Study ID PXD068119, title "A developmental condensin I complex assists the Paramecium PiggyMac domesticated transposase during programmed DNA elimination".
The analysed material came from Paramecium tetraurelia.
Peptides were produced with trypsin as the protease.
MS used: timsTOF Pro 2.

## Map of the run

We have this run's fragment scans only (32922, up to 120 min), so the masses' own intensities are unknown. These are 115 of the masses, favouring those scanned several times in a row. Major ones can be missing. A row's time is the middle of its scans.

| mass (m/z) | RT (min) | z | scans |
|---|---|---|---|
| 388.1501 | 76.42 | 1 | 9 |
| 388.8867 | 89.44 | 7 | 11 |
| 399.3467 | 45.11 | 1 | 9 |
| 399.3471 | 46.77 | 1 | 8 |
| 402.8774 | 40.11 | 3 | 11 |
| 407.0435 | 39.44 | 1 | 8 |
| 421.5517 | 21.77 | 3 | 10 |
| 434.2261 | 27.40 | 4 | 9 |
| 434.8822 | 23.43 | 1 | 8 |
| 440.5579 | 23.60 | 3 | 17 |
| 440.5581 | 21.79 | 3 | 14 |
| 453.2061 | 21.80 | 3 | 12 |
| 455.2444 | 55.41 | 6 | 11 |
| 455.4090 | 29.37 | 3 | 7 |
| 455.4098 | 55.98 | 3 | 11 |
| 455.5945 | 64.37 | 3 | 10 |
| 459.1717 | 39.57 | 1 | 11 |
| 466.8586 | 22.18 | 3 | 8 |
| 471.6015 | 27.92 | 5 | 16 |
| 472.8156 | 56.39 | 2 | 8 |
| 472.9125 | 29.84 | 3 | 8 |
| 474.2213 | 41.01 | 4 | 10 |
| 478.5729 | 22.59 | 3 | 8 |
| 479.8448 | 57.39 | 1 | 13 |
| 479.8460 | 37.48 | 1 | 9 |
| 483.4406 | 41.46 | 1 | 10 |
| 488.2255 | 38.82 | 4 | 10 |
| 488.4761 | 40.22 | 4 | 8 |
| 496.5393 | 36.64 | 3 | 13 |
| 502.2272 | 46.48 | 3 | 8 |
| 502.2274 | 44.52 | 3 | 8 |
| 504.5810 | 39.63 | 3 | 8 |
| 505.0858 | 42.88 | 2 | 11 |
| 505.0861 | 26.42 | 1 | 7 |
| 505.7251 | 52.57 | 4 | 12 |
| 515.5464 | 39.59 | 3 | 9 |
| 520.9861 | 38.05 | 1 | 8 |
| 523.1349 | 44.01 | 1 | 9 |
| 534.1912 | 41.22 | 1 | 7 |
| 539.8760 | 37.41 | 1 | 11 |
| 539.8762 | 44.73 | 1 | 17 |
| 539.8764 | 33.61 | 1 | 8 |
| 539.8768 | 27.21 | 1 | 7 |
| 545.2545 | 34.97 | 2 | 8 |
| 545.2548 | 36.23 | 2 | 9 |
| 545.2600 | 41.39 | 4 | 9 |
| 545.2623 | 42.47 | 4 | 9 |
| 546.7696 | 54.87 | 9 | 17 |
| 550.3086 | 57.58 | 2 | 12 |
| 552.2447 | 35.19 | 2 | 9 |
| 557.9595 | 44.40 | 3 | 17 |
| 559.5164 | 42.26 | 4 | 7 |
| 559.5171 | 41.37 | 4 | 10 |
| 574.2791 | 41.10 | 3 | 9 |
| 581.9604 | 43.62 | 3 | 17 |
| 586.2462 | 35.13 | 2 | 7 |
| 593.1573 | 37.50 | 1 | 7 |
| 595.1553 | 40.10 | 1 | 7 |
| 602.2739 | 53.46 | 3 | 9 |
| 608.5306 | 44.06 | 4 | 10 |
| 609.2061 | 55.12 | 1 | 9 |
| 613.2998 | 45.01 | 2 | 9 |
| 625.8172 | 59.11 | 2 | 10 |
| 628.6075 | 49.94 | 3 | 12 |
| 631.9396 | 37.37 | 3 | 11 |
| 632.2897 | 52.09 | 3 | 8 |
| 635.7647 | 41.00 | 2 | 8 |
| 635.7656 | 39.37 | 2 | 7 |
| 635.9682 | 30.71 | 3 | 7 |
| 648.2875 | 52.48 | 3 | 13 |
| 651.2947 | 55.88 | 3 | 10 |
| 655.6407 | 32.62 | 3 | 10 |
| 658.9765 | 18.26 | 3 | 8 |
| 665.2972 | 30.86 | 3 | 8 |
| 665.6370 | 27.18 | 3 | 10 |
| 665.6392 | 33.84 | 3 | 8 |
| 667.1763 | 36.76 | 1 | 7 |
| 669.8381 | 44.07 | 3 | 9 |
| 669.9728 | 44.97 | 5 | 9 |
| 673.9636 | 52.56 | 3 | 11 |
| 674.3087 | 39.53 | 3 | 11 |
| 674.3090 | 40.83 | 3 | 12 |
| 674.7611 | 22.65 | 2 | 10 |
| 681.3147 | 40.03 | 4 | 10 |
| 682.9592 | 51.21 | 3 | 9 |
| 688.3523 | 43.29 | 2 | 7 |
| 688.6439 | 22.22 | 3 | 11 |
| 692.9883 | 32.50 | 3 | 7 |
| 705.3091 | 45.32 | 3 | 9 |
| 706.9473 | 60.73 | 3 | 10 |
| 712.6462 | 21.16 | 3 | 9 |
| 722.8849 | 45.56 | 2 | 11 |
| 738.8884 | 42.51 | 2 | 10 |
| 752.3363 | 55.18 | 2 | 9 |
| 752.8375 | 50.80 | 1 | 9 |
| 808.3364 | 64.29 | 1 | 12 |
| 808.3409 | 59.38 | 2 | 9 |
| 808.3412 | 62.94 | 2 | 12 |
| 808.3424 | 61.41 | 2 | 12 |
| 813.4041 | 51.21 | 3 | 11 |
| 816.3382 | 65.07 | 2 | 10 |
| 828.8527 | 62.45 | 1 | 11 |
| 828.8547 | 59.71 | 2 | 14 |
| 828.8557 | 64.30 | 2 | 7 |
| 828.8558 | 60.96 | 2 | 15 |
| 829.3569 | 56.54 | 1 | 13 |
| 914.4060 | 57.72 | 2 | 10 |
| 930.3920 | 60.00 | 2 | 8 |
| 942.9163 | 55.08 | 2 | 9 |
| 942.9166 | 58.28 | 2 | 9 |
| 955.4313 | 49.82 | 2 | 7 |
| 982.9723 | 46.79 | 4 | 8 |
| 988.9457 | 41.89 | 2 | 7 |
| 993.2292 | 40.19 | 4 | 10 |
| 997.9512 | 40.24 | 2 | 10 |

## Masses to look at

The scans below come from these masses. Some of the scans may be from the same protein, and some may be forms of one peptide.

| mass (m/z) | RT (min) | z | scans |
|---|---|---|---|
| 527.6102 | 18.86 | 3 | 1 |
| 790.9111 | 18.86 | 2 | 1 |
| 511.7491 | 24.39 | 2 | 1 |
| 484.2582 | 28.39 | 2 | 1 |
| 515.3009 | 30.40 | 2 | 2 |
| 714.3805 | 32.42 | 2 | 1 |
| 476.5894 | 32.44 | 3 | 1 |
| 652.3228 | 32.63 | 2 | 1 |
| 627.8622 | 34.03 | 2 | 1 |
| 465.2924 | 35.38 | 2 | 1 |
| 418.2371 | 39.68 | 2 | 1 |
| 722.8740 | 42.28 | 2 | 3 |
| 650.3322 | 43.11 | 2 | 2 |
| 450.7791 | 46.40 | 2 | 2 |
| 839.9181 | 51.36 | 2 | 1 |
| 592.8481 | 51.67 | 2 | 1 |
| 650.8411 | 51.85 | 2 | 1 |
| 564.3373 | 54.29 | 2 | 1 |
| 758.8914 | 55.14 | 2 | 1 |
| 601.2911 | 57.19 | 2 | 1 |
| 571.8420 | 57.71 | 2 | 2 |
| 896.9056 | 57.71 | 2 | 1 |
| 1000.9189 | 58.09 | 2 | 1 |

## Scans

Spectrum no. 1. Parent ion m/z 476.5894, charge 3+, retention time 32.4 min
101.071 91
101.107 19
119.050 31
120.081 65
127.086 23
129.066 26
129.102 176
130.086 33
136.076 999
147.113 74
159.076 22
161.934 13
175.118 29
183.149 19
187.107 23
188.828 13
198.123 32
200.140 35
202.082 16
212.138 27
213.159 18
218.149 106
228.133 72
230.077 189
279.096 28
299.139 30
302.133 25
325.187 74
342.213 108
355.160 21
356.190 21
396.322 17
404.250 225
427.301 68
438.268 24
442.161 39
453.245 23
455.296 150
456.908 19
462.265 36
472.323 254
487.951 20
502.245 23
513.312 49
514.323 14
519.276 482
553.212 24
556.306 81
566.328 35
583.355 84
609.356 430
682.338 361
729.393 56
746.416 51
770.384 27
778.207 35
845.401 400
Possible identities: {"KVNIQYYDVSAK": "secure, 99%"}
Explained peaks:
136.076  imm Y
519.276  y5
845.401  y7
682.338  y6
404.250  y4
129.102  y1-H2O
455.296  b4
342.213  b3
218.149  y2
101.071  imm Q
583.355  b5
325.187  b3-NH3
147.113  y1
228.133  int. NI
427.301  a4
729.393  b6-NH3
746.416  b6
442.161  int. YYD
566.328  b5-NH3
200.140  y2-H2O
130.086  y1-NH3
279.096  int. YD
302.133  int. DVS
438.268  b4-NH3
187.107  int. VS
502.245  y5-NH3
159.076  int. SA
356.190  int. NIQ
101.107  a1

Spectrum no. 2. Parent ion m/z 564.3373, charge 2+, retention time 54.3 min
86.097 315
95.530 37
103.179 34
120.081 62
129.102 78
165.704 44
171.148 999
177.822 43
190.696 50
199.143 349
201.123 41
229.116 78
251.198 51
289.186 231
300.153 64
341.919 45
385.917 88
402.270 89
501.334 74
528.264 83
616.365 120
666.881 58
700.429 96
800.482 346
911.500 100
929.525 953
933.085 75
Possible identities: {"VVEALDVIAAK": "secure, 99%"}
Explained peaks:
171.148  a2
929.525  y9
199.143  b2
800.482  y8
86.097  imm L/I
289.186  y3
616.365  y6
402.270  y4
129.102  y1-H2O
229.116  int. VE
501.334  y5
300.153  int. VEA
201.123  y2-NH3

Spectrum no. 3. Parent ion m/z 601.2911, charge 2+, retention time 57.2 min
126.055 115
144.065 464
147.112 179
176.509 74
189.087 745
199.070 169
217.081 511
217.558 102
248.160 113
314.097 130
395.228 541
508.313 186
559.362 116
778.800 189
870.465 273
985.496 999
Possible identities: {"DTDTNFIFTK": "secure, 99%"}
Explained peaks:
985.496  y8
189.087  a2
395.228  y3
217.081  b2
870.465  y7
508.313  y4
147.112  y1
199.070  b2-H2O
314.097  b3-H2O
248.160  y2

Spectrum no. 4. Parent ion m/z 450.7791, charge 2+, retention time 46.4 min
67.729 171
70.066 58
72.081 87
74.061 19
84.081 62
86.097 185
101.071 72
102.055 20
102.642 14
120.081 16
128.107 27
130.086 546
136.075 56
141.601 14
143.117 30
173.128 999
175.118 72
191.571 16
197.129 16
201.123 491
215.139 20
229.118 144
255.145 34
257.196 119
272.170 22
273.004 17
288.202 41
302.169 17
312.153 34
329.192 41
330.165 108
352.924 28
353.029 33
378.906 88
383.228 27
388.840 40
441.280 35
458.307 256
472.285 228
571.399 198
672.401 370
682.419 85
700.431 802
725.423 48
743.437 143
Possible identities: {"TVEIGIIR": "secure, 99%"}
Explained peaks:
173.128  a2
700.431  y6
201.123  b2
458.307  y4
86.097  imm L/I
229.118  int. VE
330.165  b3
72.081  imm V
682.419  y6-H2O
175.118  y1
288.202  y2
441.280  y4-NH3
312.153  b3-H2O
102.055  imm E
74.061  a1
302.169  a3

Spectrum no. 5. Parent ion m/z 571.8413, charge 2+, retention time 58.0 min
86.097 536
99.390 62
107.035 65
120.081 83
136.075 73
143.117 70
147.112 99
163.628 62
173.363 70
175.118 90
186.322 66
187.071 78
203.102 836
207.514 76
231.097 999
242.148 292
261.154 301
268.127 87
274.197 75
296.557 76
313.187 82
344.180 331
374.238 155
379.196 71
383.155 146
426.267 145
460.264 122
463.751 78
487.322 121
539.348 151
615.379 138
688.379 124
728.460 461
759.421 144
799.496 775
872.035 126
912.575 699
Possible identities: {"TELALQLINK": "secure, 99%"}
Explained peaks:
231.097  b2
203.102  a2
799.496  y7
912.575  y8
86.097  imm L/I
728.460  y6
344.180  b3
261.154  y2
242.148  int. LQ
374.238  y3
426.267  int. LALQ
615.379  y5
487.322  y4
147.112  y1
313.187  int. ALQ

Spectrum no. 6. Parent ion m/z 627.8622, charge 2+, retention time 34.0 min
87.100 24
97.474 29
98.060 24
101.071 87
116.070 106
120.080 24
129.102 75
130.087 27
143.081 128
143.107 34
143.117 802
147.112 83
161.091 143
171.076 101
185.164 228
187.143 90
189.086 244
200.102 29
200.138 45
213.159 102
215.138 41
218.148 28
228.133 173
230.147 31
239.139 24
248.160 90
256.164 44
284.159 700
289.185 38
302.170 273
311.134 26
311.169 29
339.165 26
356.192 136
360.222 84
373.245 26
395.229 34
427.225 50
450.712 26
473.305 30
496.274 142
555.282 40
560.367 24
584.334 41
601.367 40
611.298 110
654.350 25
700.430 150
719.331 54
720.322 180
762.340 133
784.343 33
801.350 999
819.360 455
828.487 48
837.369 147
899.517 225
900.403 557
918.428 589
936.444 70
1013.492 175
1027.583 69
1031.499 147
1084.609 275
Possible identities: {"[Carbamidomethyl]-LGQAQVQLAAAK": "probable, 85%"}
Explained peaks:
143.117  a1
1084.609  y11
899.517  y9
228.133  b2
700.430  y7
356.192  b3
101.071  imm Q
360.222  y4
147.112  y1
129.102  y1-H2O
1027.583  y10
427.225  b4
828.487  y8
200.138  a2
256.164  int. LAA
584.334  y6-NH3
555.282  b5
601.367  y6
289.185  y3
473.305  y5
218.148  y2
130.087  y1-NH3
339.165  b3-NH3
654.350  b6

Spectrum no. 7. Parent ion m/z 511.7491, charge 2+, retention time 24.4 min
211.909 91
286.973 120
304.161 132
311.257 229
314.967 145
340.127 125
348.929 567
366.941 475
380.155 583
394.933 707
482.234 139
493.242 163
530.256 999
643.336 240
Possible identities: {"[Acetyl]-AEHIPEER": "probable, 90%"}
Explained peaks:
530.256  y4
380.155  b3
643.336  y5
493.242  b4
304.161  y2

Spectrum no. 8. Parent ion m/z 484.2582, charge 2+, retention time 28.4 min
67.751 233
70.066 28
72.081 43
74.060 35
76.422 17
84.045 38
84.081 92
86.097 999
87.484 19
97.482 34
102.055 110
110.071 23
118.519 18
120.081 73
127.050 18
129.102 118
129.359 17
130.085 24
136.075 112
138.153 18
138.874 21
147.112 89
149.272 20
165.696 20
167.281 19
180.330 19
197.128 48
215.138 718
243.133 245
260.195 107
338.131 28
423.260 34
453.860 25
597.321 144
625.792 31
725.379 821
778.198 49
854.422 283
Possible identities: {"LEGASSYIK": "secure, 99%"}
Explained peaks:
86.097  imm L/I
725.379  y7
215.138  a2
854.422  y8
243.133  b2
597.321  y5
129.102  y1-H2O
136.075  imm Y
102.055  imm E
260.195  y2
84.081  imm K-NH3
147.112  y1
84.045  imm E-H2O
423.260  y3
338.131  int. SSY
130.085  y1-NH3

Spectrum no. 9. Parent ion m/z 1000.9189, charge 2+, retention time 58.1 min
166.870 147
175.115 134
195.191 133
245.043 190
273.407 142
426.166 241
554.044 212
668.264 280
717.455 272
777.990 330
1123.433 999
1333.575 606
Possible identities: {"[Gln->pyro-Glu]-QNAENQPLPDEEDDEFK": "uncertain, 60%"}
Explained peaks:
1123.433  y9
1333.575  y11
668.264  b6
426.166  b4

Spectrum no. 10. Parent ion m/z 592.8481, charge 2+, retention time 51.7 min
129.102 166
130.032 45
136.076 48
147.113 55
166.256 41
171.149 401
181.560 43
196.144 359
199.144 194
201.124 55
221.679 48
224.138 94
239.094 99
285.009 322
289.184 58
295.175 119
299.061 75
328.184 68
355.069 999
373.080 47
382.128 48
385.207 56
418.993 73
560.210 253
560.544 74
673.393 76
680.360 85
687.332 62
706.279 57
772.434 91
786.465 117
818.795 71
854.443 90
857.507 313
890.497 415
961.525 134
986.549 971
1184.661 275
Relative to scan 2, the neutral mass is about 57.02 Da heavier. Shared peaks include that scan's b2 and y3. Moved by the same mass: that scan's y6 to 673.393, y8 to 857.507, y9 to 986.549.
Possible identities: {"VVEALD[Carbamidomethyl]VIAAK": "favoured, 70%"}
Explained peaks:
986.549  y9
171.149  a2
857.507  y8
199.144  b2
129.102  y1-H2O
786.465  y7
673.393  y6
328.184  b3
289.184  y3
385.207  int. LD[Carbamidomethyl]V
147.113  y1
201.124  y2-NH3

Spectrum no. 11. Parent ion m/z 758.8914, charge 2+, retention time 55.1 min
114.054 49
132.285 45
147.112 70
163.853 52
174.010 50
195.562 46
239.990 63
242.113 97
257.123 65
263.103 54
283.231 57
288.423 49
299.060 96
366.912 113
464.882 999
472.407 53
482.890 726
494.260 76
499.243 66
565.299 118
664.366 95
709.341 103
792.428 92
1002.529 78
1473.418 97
Possible identities: {"[Acetyl]-AQQQQVQVAAEFK": "secure, 99%"}
Explained peaks:
565.299  y5
242.113  b2
664.366  y6
792.428  y7
1002.529  y9-NH3
494.260  y4
147.112  y1
114.054  b1

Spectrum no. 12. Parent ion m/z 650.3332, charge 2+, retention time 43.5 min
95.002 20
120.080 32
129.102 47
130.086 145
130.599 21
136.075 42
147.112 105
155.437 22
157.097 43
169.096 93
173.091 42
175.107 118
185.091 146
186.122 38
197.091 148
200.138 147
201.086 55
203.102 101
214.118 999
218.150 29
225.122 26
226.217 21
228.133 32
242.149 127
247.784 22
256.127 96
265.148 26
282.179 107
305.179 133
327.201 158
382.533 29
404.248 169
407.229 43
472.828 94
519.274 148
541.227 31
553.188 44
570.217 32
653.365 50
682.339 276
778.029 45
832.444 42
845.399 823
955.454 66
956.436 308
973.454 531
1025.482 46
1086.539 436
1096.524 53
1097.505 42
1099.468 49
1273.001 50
Against scan 1, this peptide measures about 128.09 Da lighter. The peaks in common include that scan's y1, y2, y4, y5, y6 and y7. Moved by the same mass: that scan's b3 to 214.118 (b2 here), b4 to 327.201 (b3 here).
Possible identities: {"VNIQYYDVSAK": "secure, 99%"}
Explained peaks:
214.118  b2
845.399  y7
973.454  y8
1086.539  y9
956.436  y8-NH3
682.339  y6
404.248  y4
327.201  b3
519.274  y5
197.091  b2-NH3
200.138  y2-H2O
130.086  y1-NH3
305.179  y3
242.149  int. IQ
147.112  y1
955.454  y8-H2O
129.102  y1-H2O
136.075  imm Y
186.122  a2
228.133  int. NI
570.217  int. QYYD
541.227  int. YYDV
218.150  y2

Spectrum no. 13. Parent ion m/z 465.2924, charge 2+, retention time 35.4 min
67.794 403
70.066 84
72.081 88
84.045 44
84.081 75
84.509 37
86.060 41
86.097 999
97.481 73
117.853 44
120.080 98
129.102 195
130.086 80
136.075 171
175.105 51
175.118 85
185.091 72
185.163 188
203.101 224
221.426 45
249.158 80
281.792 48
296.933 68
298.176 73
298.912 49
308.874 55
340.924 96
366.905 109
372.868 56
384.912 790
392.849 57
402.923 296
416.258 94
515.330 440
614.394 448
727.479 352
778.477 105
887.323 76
Possible identities: {"TTIVVIQR": "secure, 99%"}
Explained peaks:
86.097  imm L/I
614.394  y5
515.330  y4
727.479  y6
203.101  b2
416.258  y3
72.081  imm V
175.118  y1
298.176  b3-H2O
185.091  b2-H2O
175.105  a2
84.045  imm Q-NH3

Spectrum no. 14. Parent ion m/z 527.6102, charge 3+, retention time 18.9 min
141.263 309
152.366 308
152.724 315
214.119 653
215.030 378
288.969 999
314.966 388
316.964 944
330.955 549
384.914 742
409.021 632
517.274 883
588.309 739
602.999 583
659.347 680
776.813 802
Possible identities: {"AAAAAAAAPAGGAAAGGAAGGK": "uncertain, 60%"}
Explained peaks:
517.274  y7
588.309  y8
659.347  y9
214.119  b3

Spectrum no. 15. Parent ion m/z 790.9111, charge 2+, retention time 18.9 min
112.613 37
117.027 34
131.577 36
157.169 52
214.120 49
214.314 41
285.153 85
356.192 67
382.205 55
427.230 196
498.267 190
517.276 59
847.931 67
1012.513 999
Possible identities: {"AAAAAAAAPAGGAAAGGAAGGK": "probable, 90%"}
Explained peaks:
1012.513  y14
427.230  b6
498.267  b7
285.153  b4
356.192  b5
517.276  y7
214.120  b3

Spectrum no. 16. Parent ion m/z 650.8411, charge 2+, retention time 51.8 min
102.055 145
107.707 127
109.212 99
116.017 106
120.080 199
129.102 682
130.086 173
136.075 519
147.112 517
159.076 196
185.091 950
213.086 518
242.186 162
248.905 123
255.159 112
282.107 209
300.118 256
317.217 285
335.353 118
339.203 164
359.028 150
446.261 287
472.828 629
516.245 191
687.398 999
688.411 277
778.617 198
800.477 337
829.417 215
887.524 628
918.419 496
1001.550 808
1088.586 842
Possible identities: {"DPSNSLLQEGLK": "secure, 99%"}
Explained peaks:
687.398  y6
185.091  a2
1088.586  y10
1001.550  y9
129.102  y1-H2O
887.524  y8
213.086  b2
147.112  y1
800.477  y7
446.261  y4
317.217  y3
300.118  b3
282.107  b3-H2O
130.086  y1-NH3
242.186  y2-H2O
102.055  imm E

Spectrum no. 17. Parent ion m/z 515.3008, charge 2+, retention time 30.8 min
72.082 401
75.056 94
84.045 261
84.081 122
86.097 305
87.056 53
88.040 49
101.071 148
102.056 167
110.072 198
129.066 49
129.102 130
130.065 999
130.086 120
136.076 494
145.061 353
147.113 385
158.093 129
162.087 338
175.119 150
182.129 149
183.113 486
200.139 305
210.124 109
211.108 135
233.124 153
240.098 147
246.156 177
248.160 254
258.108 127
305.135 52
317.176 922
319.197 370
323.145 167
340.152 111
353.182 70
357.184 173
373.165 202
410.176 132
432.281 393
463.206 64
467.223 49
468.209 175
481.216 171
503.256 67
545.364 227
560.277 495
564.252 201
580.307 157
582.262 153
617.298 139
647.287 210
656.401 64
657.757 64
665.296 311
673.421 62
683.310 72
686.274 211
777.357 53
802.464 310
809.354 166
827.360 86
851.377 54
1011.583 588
Possible identities: {"QVEQILATK": "secure, 99%"}
Explained peaks:
72.082  imm V
432.281  y4
147.113  y1
319.197  y3
802.464  y7
86.097  imm L/I
200.139  a2
84.045  imm E-H2O
248.160  y2
545.364  y5
468.209  b4-NH3
102.056  imm E
580.307  b5-H2O
101.071  a1
211.108  b2-NH3
129.102  y1-H2O
84.081  imm K-NH3
130.086  y1-NH3
340.152  b3-NH3
210.124  b2-H2O
656.401  y6-NH3
673.421  y6
467.223  b4-H2O

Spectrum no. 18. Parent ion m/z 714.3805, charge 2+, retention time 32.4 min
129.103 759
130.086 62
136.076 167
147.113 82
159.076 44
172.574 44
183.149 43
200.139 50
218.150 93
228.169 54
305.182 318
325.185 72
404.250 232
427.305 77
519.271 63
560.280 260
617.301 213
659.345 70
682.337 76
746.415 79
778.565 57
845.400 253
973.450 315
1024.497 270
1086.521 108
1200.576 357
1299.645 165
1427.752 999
The same neutral mass as scan 1, at another charge and at about the same time. Shared peaks include that scan's b6, y1, y2, y4, y5, y6 and y7.
Possible identities: {"KVNIQYYDVSAK": "secure, 99%"}
Explained peaks:
1427.752  precursor
129.103  y1-H2O
1200.576  y10
305.182  y3
973.450  y8
1024.497  b8
845.400  y7
404.250  y4
136.076  imm Y
1299.645  y11
1086.521  y9
218.150  y2
147.113  y1
746.415  b6
682.337  y6
325.185  b3-NH3
519.271  y5
130.086  y1-NH3
228.169  b2
200.139  y2-H2O
159.076  int. SA

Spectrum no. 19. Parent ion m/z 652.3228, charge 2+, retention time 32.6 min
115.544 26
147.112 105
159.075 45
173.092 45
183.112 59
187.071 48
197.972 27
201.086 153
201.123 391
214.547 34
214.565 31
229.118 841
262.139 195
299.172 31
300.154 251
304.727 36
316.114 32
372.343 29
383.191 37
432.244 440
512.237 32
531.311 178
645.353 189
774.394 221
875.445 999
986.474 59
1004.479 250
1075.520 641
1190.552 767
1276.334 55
Possible identities: {"IDAETENVGIDK": "secure, 99%"}
Explained peaks:
875.445  y8
229.118  b2
1190.552  y11
1075.520  y10
432.244  y4
201.123  a2
300.154  b3
1004.479  y9
774.394  y7
262.139  y2
645.353  y6
531.311  y5
201.086  int. AE
147.112  y1
986.474  y9-H2O
187.071  int. DA
159.075  int. DA-CO
173.092  int. AE-CO
512.237  b5-H2O
316.114  int. DAE

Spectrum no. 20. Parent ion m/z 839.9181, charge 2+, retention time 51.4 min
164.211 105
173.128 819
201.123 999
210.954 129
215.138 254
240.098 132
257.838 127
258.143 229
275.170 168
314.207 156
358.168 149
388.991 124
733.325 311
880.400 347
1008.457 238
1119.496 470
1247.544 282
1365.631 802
Possible identities: {"SIITQQQFDDIDQK": "probable, 90%"}
Explained peaks:
201.123  b2
173.128  a2
1365.631  y11
1119.496  y9-NH3
880.400  y7
733.325  y6
1247.544  y10-NH3
215.138  int. IT
1008.457  y8
258.143  y2-NH3
275.170  y2
314.207  b3
358.168  int. TQQ

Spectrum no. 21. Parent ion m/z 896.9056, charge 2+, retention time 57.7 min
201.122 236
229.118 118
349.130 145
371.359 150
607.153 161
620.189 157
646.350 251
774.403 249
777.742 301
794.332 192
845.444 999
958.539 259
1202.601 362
Possible identities: {"DIDSC[Carbamidomethyl]DELAQTIQER": "probable, 90%"}
Explained peaks:
845.444  y7
1202.601  y10
958.539  y8
646.350  y5
774.403  y6
201.122  a2
229.118  b2

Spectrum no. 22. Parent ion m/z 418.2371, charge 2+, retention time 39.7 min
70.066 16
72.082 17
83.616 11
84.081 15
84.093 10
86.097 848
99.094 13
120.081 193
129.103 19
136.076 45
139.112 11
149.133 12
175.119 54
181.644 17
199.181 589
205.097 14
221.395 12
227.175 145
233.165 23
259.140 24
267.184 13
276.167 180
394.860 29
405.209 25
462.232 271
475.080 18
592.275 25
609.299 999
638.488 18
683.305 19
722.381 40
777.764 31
Possible identities: {"LLFGETR": "secure, 99%"}
Explained peaks:
609.299  y5
86.097  imm L/I
199.181  a2
462.232  y4
120.081  imm F
276.167  y2
227.175  b2
175.119  y1
722.381  y6
405.209  y3
592.275  y5-NH3
259.140  y2-NH3
205.097  int. FG

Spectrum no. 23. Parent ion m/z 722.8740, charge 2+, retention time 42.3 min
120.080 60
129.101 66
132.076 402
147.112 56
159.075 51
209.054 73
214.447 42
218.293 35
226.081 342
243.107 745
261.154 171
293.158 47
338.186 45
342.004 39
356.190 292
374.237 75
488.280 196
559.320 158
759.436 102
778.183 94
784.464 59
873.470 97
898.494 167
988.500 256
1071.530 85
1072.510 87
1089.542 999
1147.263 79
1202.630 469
Possible identities: {"NQLTDNSLANLNK": "secure, 99%"}
Explained peaks:
1089.542  y10
243.107  b2
1202.630  y11
226.081  b2-NH3
356.190  b3
988.500  y9
488.280  y4
261.154  y2
559.320  y5
759.436  y7
873.470  y8
1072.510  y10-NH3
1071.530  y10-H2O
374.237  y3
129.101  y1-H2O
147.112  y1

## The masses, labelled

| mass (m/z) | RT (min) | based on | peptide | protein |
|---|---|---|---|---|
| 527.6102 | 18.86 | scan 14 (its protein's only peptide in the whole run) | AAAAAAAAPAGGAAAGGAAGGK (uncertain) | Small ribosomal subunit protein eS31 domain-containing protein (A0C4L4), if the peptide is right (rests on one peptide) |
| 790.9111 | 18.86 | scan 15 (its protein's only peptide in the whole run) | AAAAAAAAPAGGAAAGGAAGGK | Small ribosomal subunit protein eS31 domain-containing protein (A0C4L4) (rests on one peptide) |
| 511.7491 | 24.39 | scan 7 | [Acetyl]-AEHIPEER | THIF-type NAD/FAD binding fold domain-containing protein (A0DI54) |
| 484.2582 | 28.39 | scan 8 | LEGASSYIK | Trichocyst matrix protein (A0BG49) |
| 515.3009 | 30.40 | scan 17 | QVEQILATK | Trichocyst matrix protein (A0BG49) |
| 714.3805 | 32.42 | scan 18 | KVNIQYYDVSAK | GTP-binding nuclear protein (Q3SDI8) |
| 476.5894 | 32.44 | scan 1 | KVNIQYYDVSAK | GTP-binding nuclear protein (Q3SDI8) |
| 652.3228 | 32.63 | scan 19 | IDAETENVGIDK | Ammonium transporter AmtB-like domain-containing protein (A0BNP4) |
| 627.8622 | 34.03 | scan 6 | [Carbamidomethyl]-LGQAQVQLAAAK | Trichocyst matrix protein (A0BG49) |
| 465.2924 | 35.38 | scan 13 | TTIVVIQR | PiggyBac transposable element-derived protein domain-containing protein (A0DMT0) |
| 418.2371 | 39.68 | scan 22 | LLFGETR | PiggyBac transposable element-derived protein domain-containing protein (A0DMT0) |
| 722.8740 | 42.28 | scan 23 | NQLTDNSLANLNK | Uncharacterized protein (A0E0W9) |
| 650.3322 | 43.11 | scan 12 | VNIQYYDVSAK | GTP-binding nuclear protein (Q3SDI8) |
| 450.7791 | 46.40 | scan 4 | TVEIGIIR | Trichocyst matrix protein (A0BG49) |
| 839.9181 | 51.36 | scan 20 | SIITQQQFDDIDQK | PiggyBac transposable element-derived protein domain-containing protein (A0DMT0) |
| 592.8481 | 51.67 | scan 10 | VVEALD[Carbamidomethyl]VIAAK (uncertain) | Trichocyst matrix protein (A0BG49), if the peptide is right |
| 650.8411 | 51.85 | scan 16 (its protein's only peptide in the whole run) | DPSNSLLQEGLK | Hsp70-Hsp90 organising protein (A0E7Z9) (rests on one peptide) |
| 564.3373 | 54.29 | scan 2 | VVEALDVIAAK | Trichocyst matrix protein (A0BG49) |
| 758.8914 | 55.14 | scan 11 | [Acetyl]-AQQQQVQVAAEFK | GTP-binding nuclear protein (Q3SDI8) |
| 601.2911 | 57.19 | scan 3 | DTDTNFIFTK | THIF-type NAD/FAD binding fold domain-containing protein (A0DI54) |
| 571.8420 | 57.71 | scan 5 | TELALQLINK | PiggyBac transposable element-derived protein domain-containing protein (A0DMT0) |
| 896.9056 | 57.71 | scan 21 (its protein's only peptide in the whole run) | DIDSC[Carbamidomethyl]DELAQTIQER | GSPATT00020990001 (rests on one peptide) |
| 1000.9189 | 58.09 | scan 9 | [Gln->pyro-Glu]-QNAENQPLPDEEDDEFK (uncertain) | GTP-binding nuclear protein (Q3SDI8), if the peptide is right |

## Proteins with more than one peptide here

- Scans 1, 11, 12 and 18: 3 peptides of GTP-binding nuclear protein (ran_A14, Q3SDI8). These scans cover residues 2-14 and 143-154 of its 220 residues. Scan 9 may belong here too.
- Scans 2, 4, 6, 8 and 17: 5 peptides of Trichocyst matrix protein (GSPATT00028551001, A0BG49). These scans cover residues 167-177, 275-286 and 325-350 of its 354 residues. Scan 10 may belong here too.
- Scans 3 and 7: 2 peptides of THIF-type NAD/FAD binding fold domain-containing protein (GSPATT00017092001, A0DI54). These scans cover residues 2-9 and 73-82 of its 355 residues.
- Scans 5, 13, 20 and 22: 4 peptides of PiggyBac transposable element-derived protein domain-containing protein (GSPATT00018551001, A0DMT0). These scans cover residues 402-408, 458-471, 724-733 and 896-903 of its 993 residues.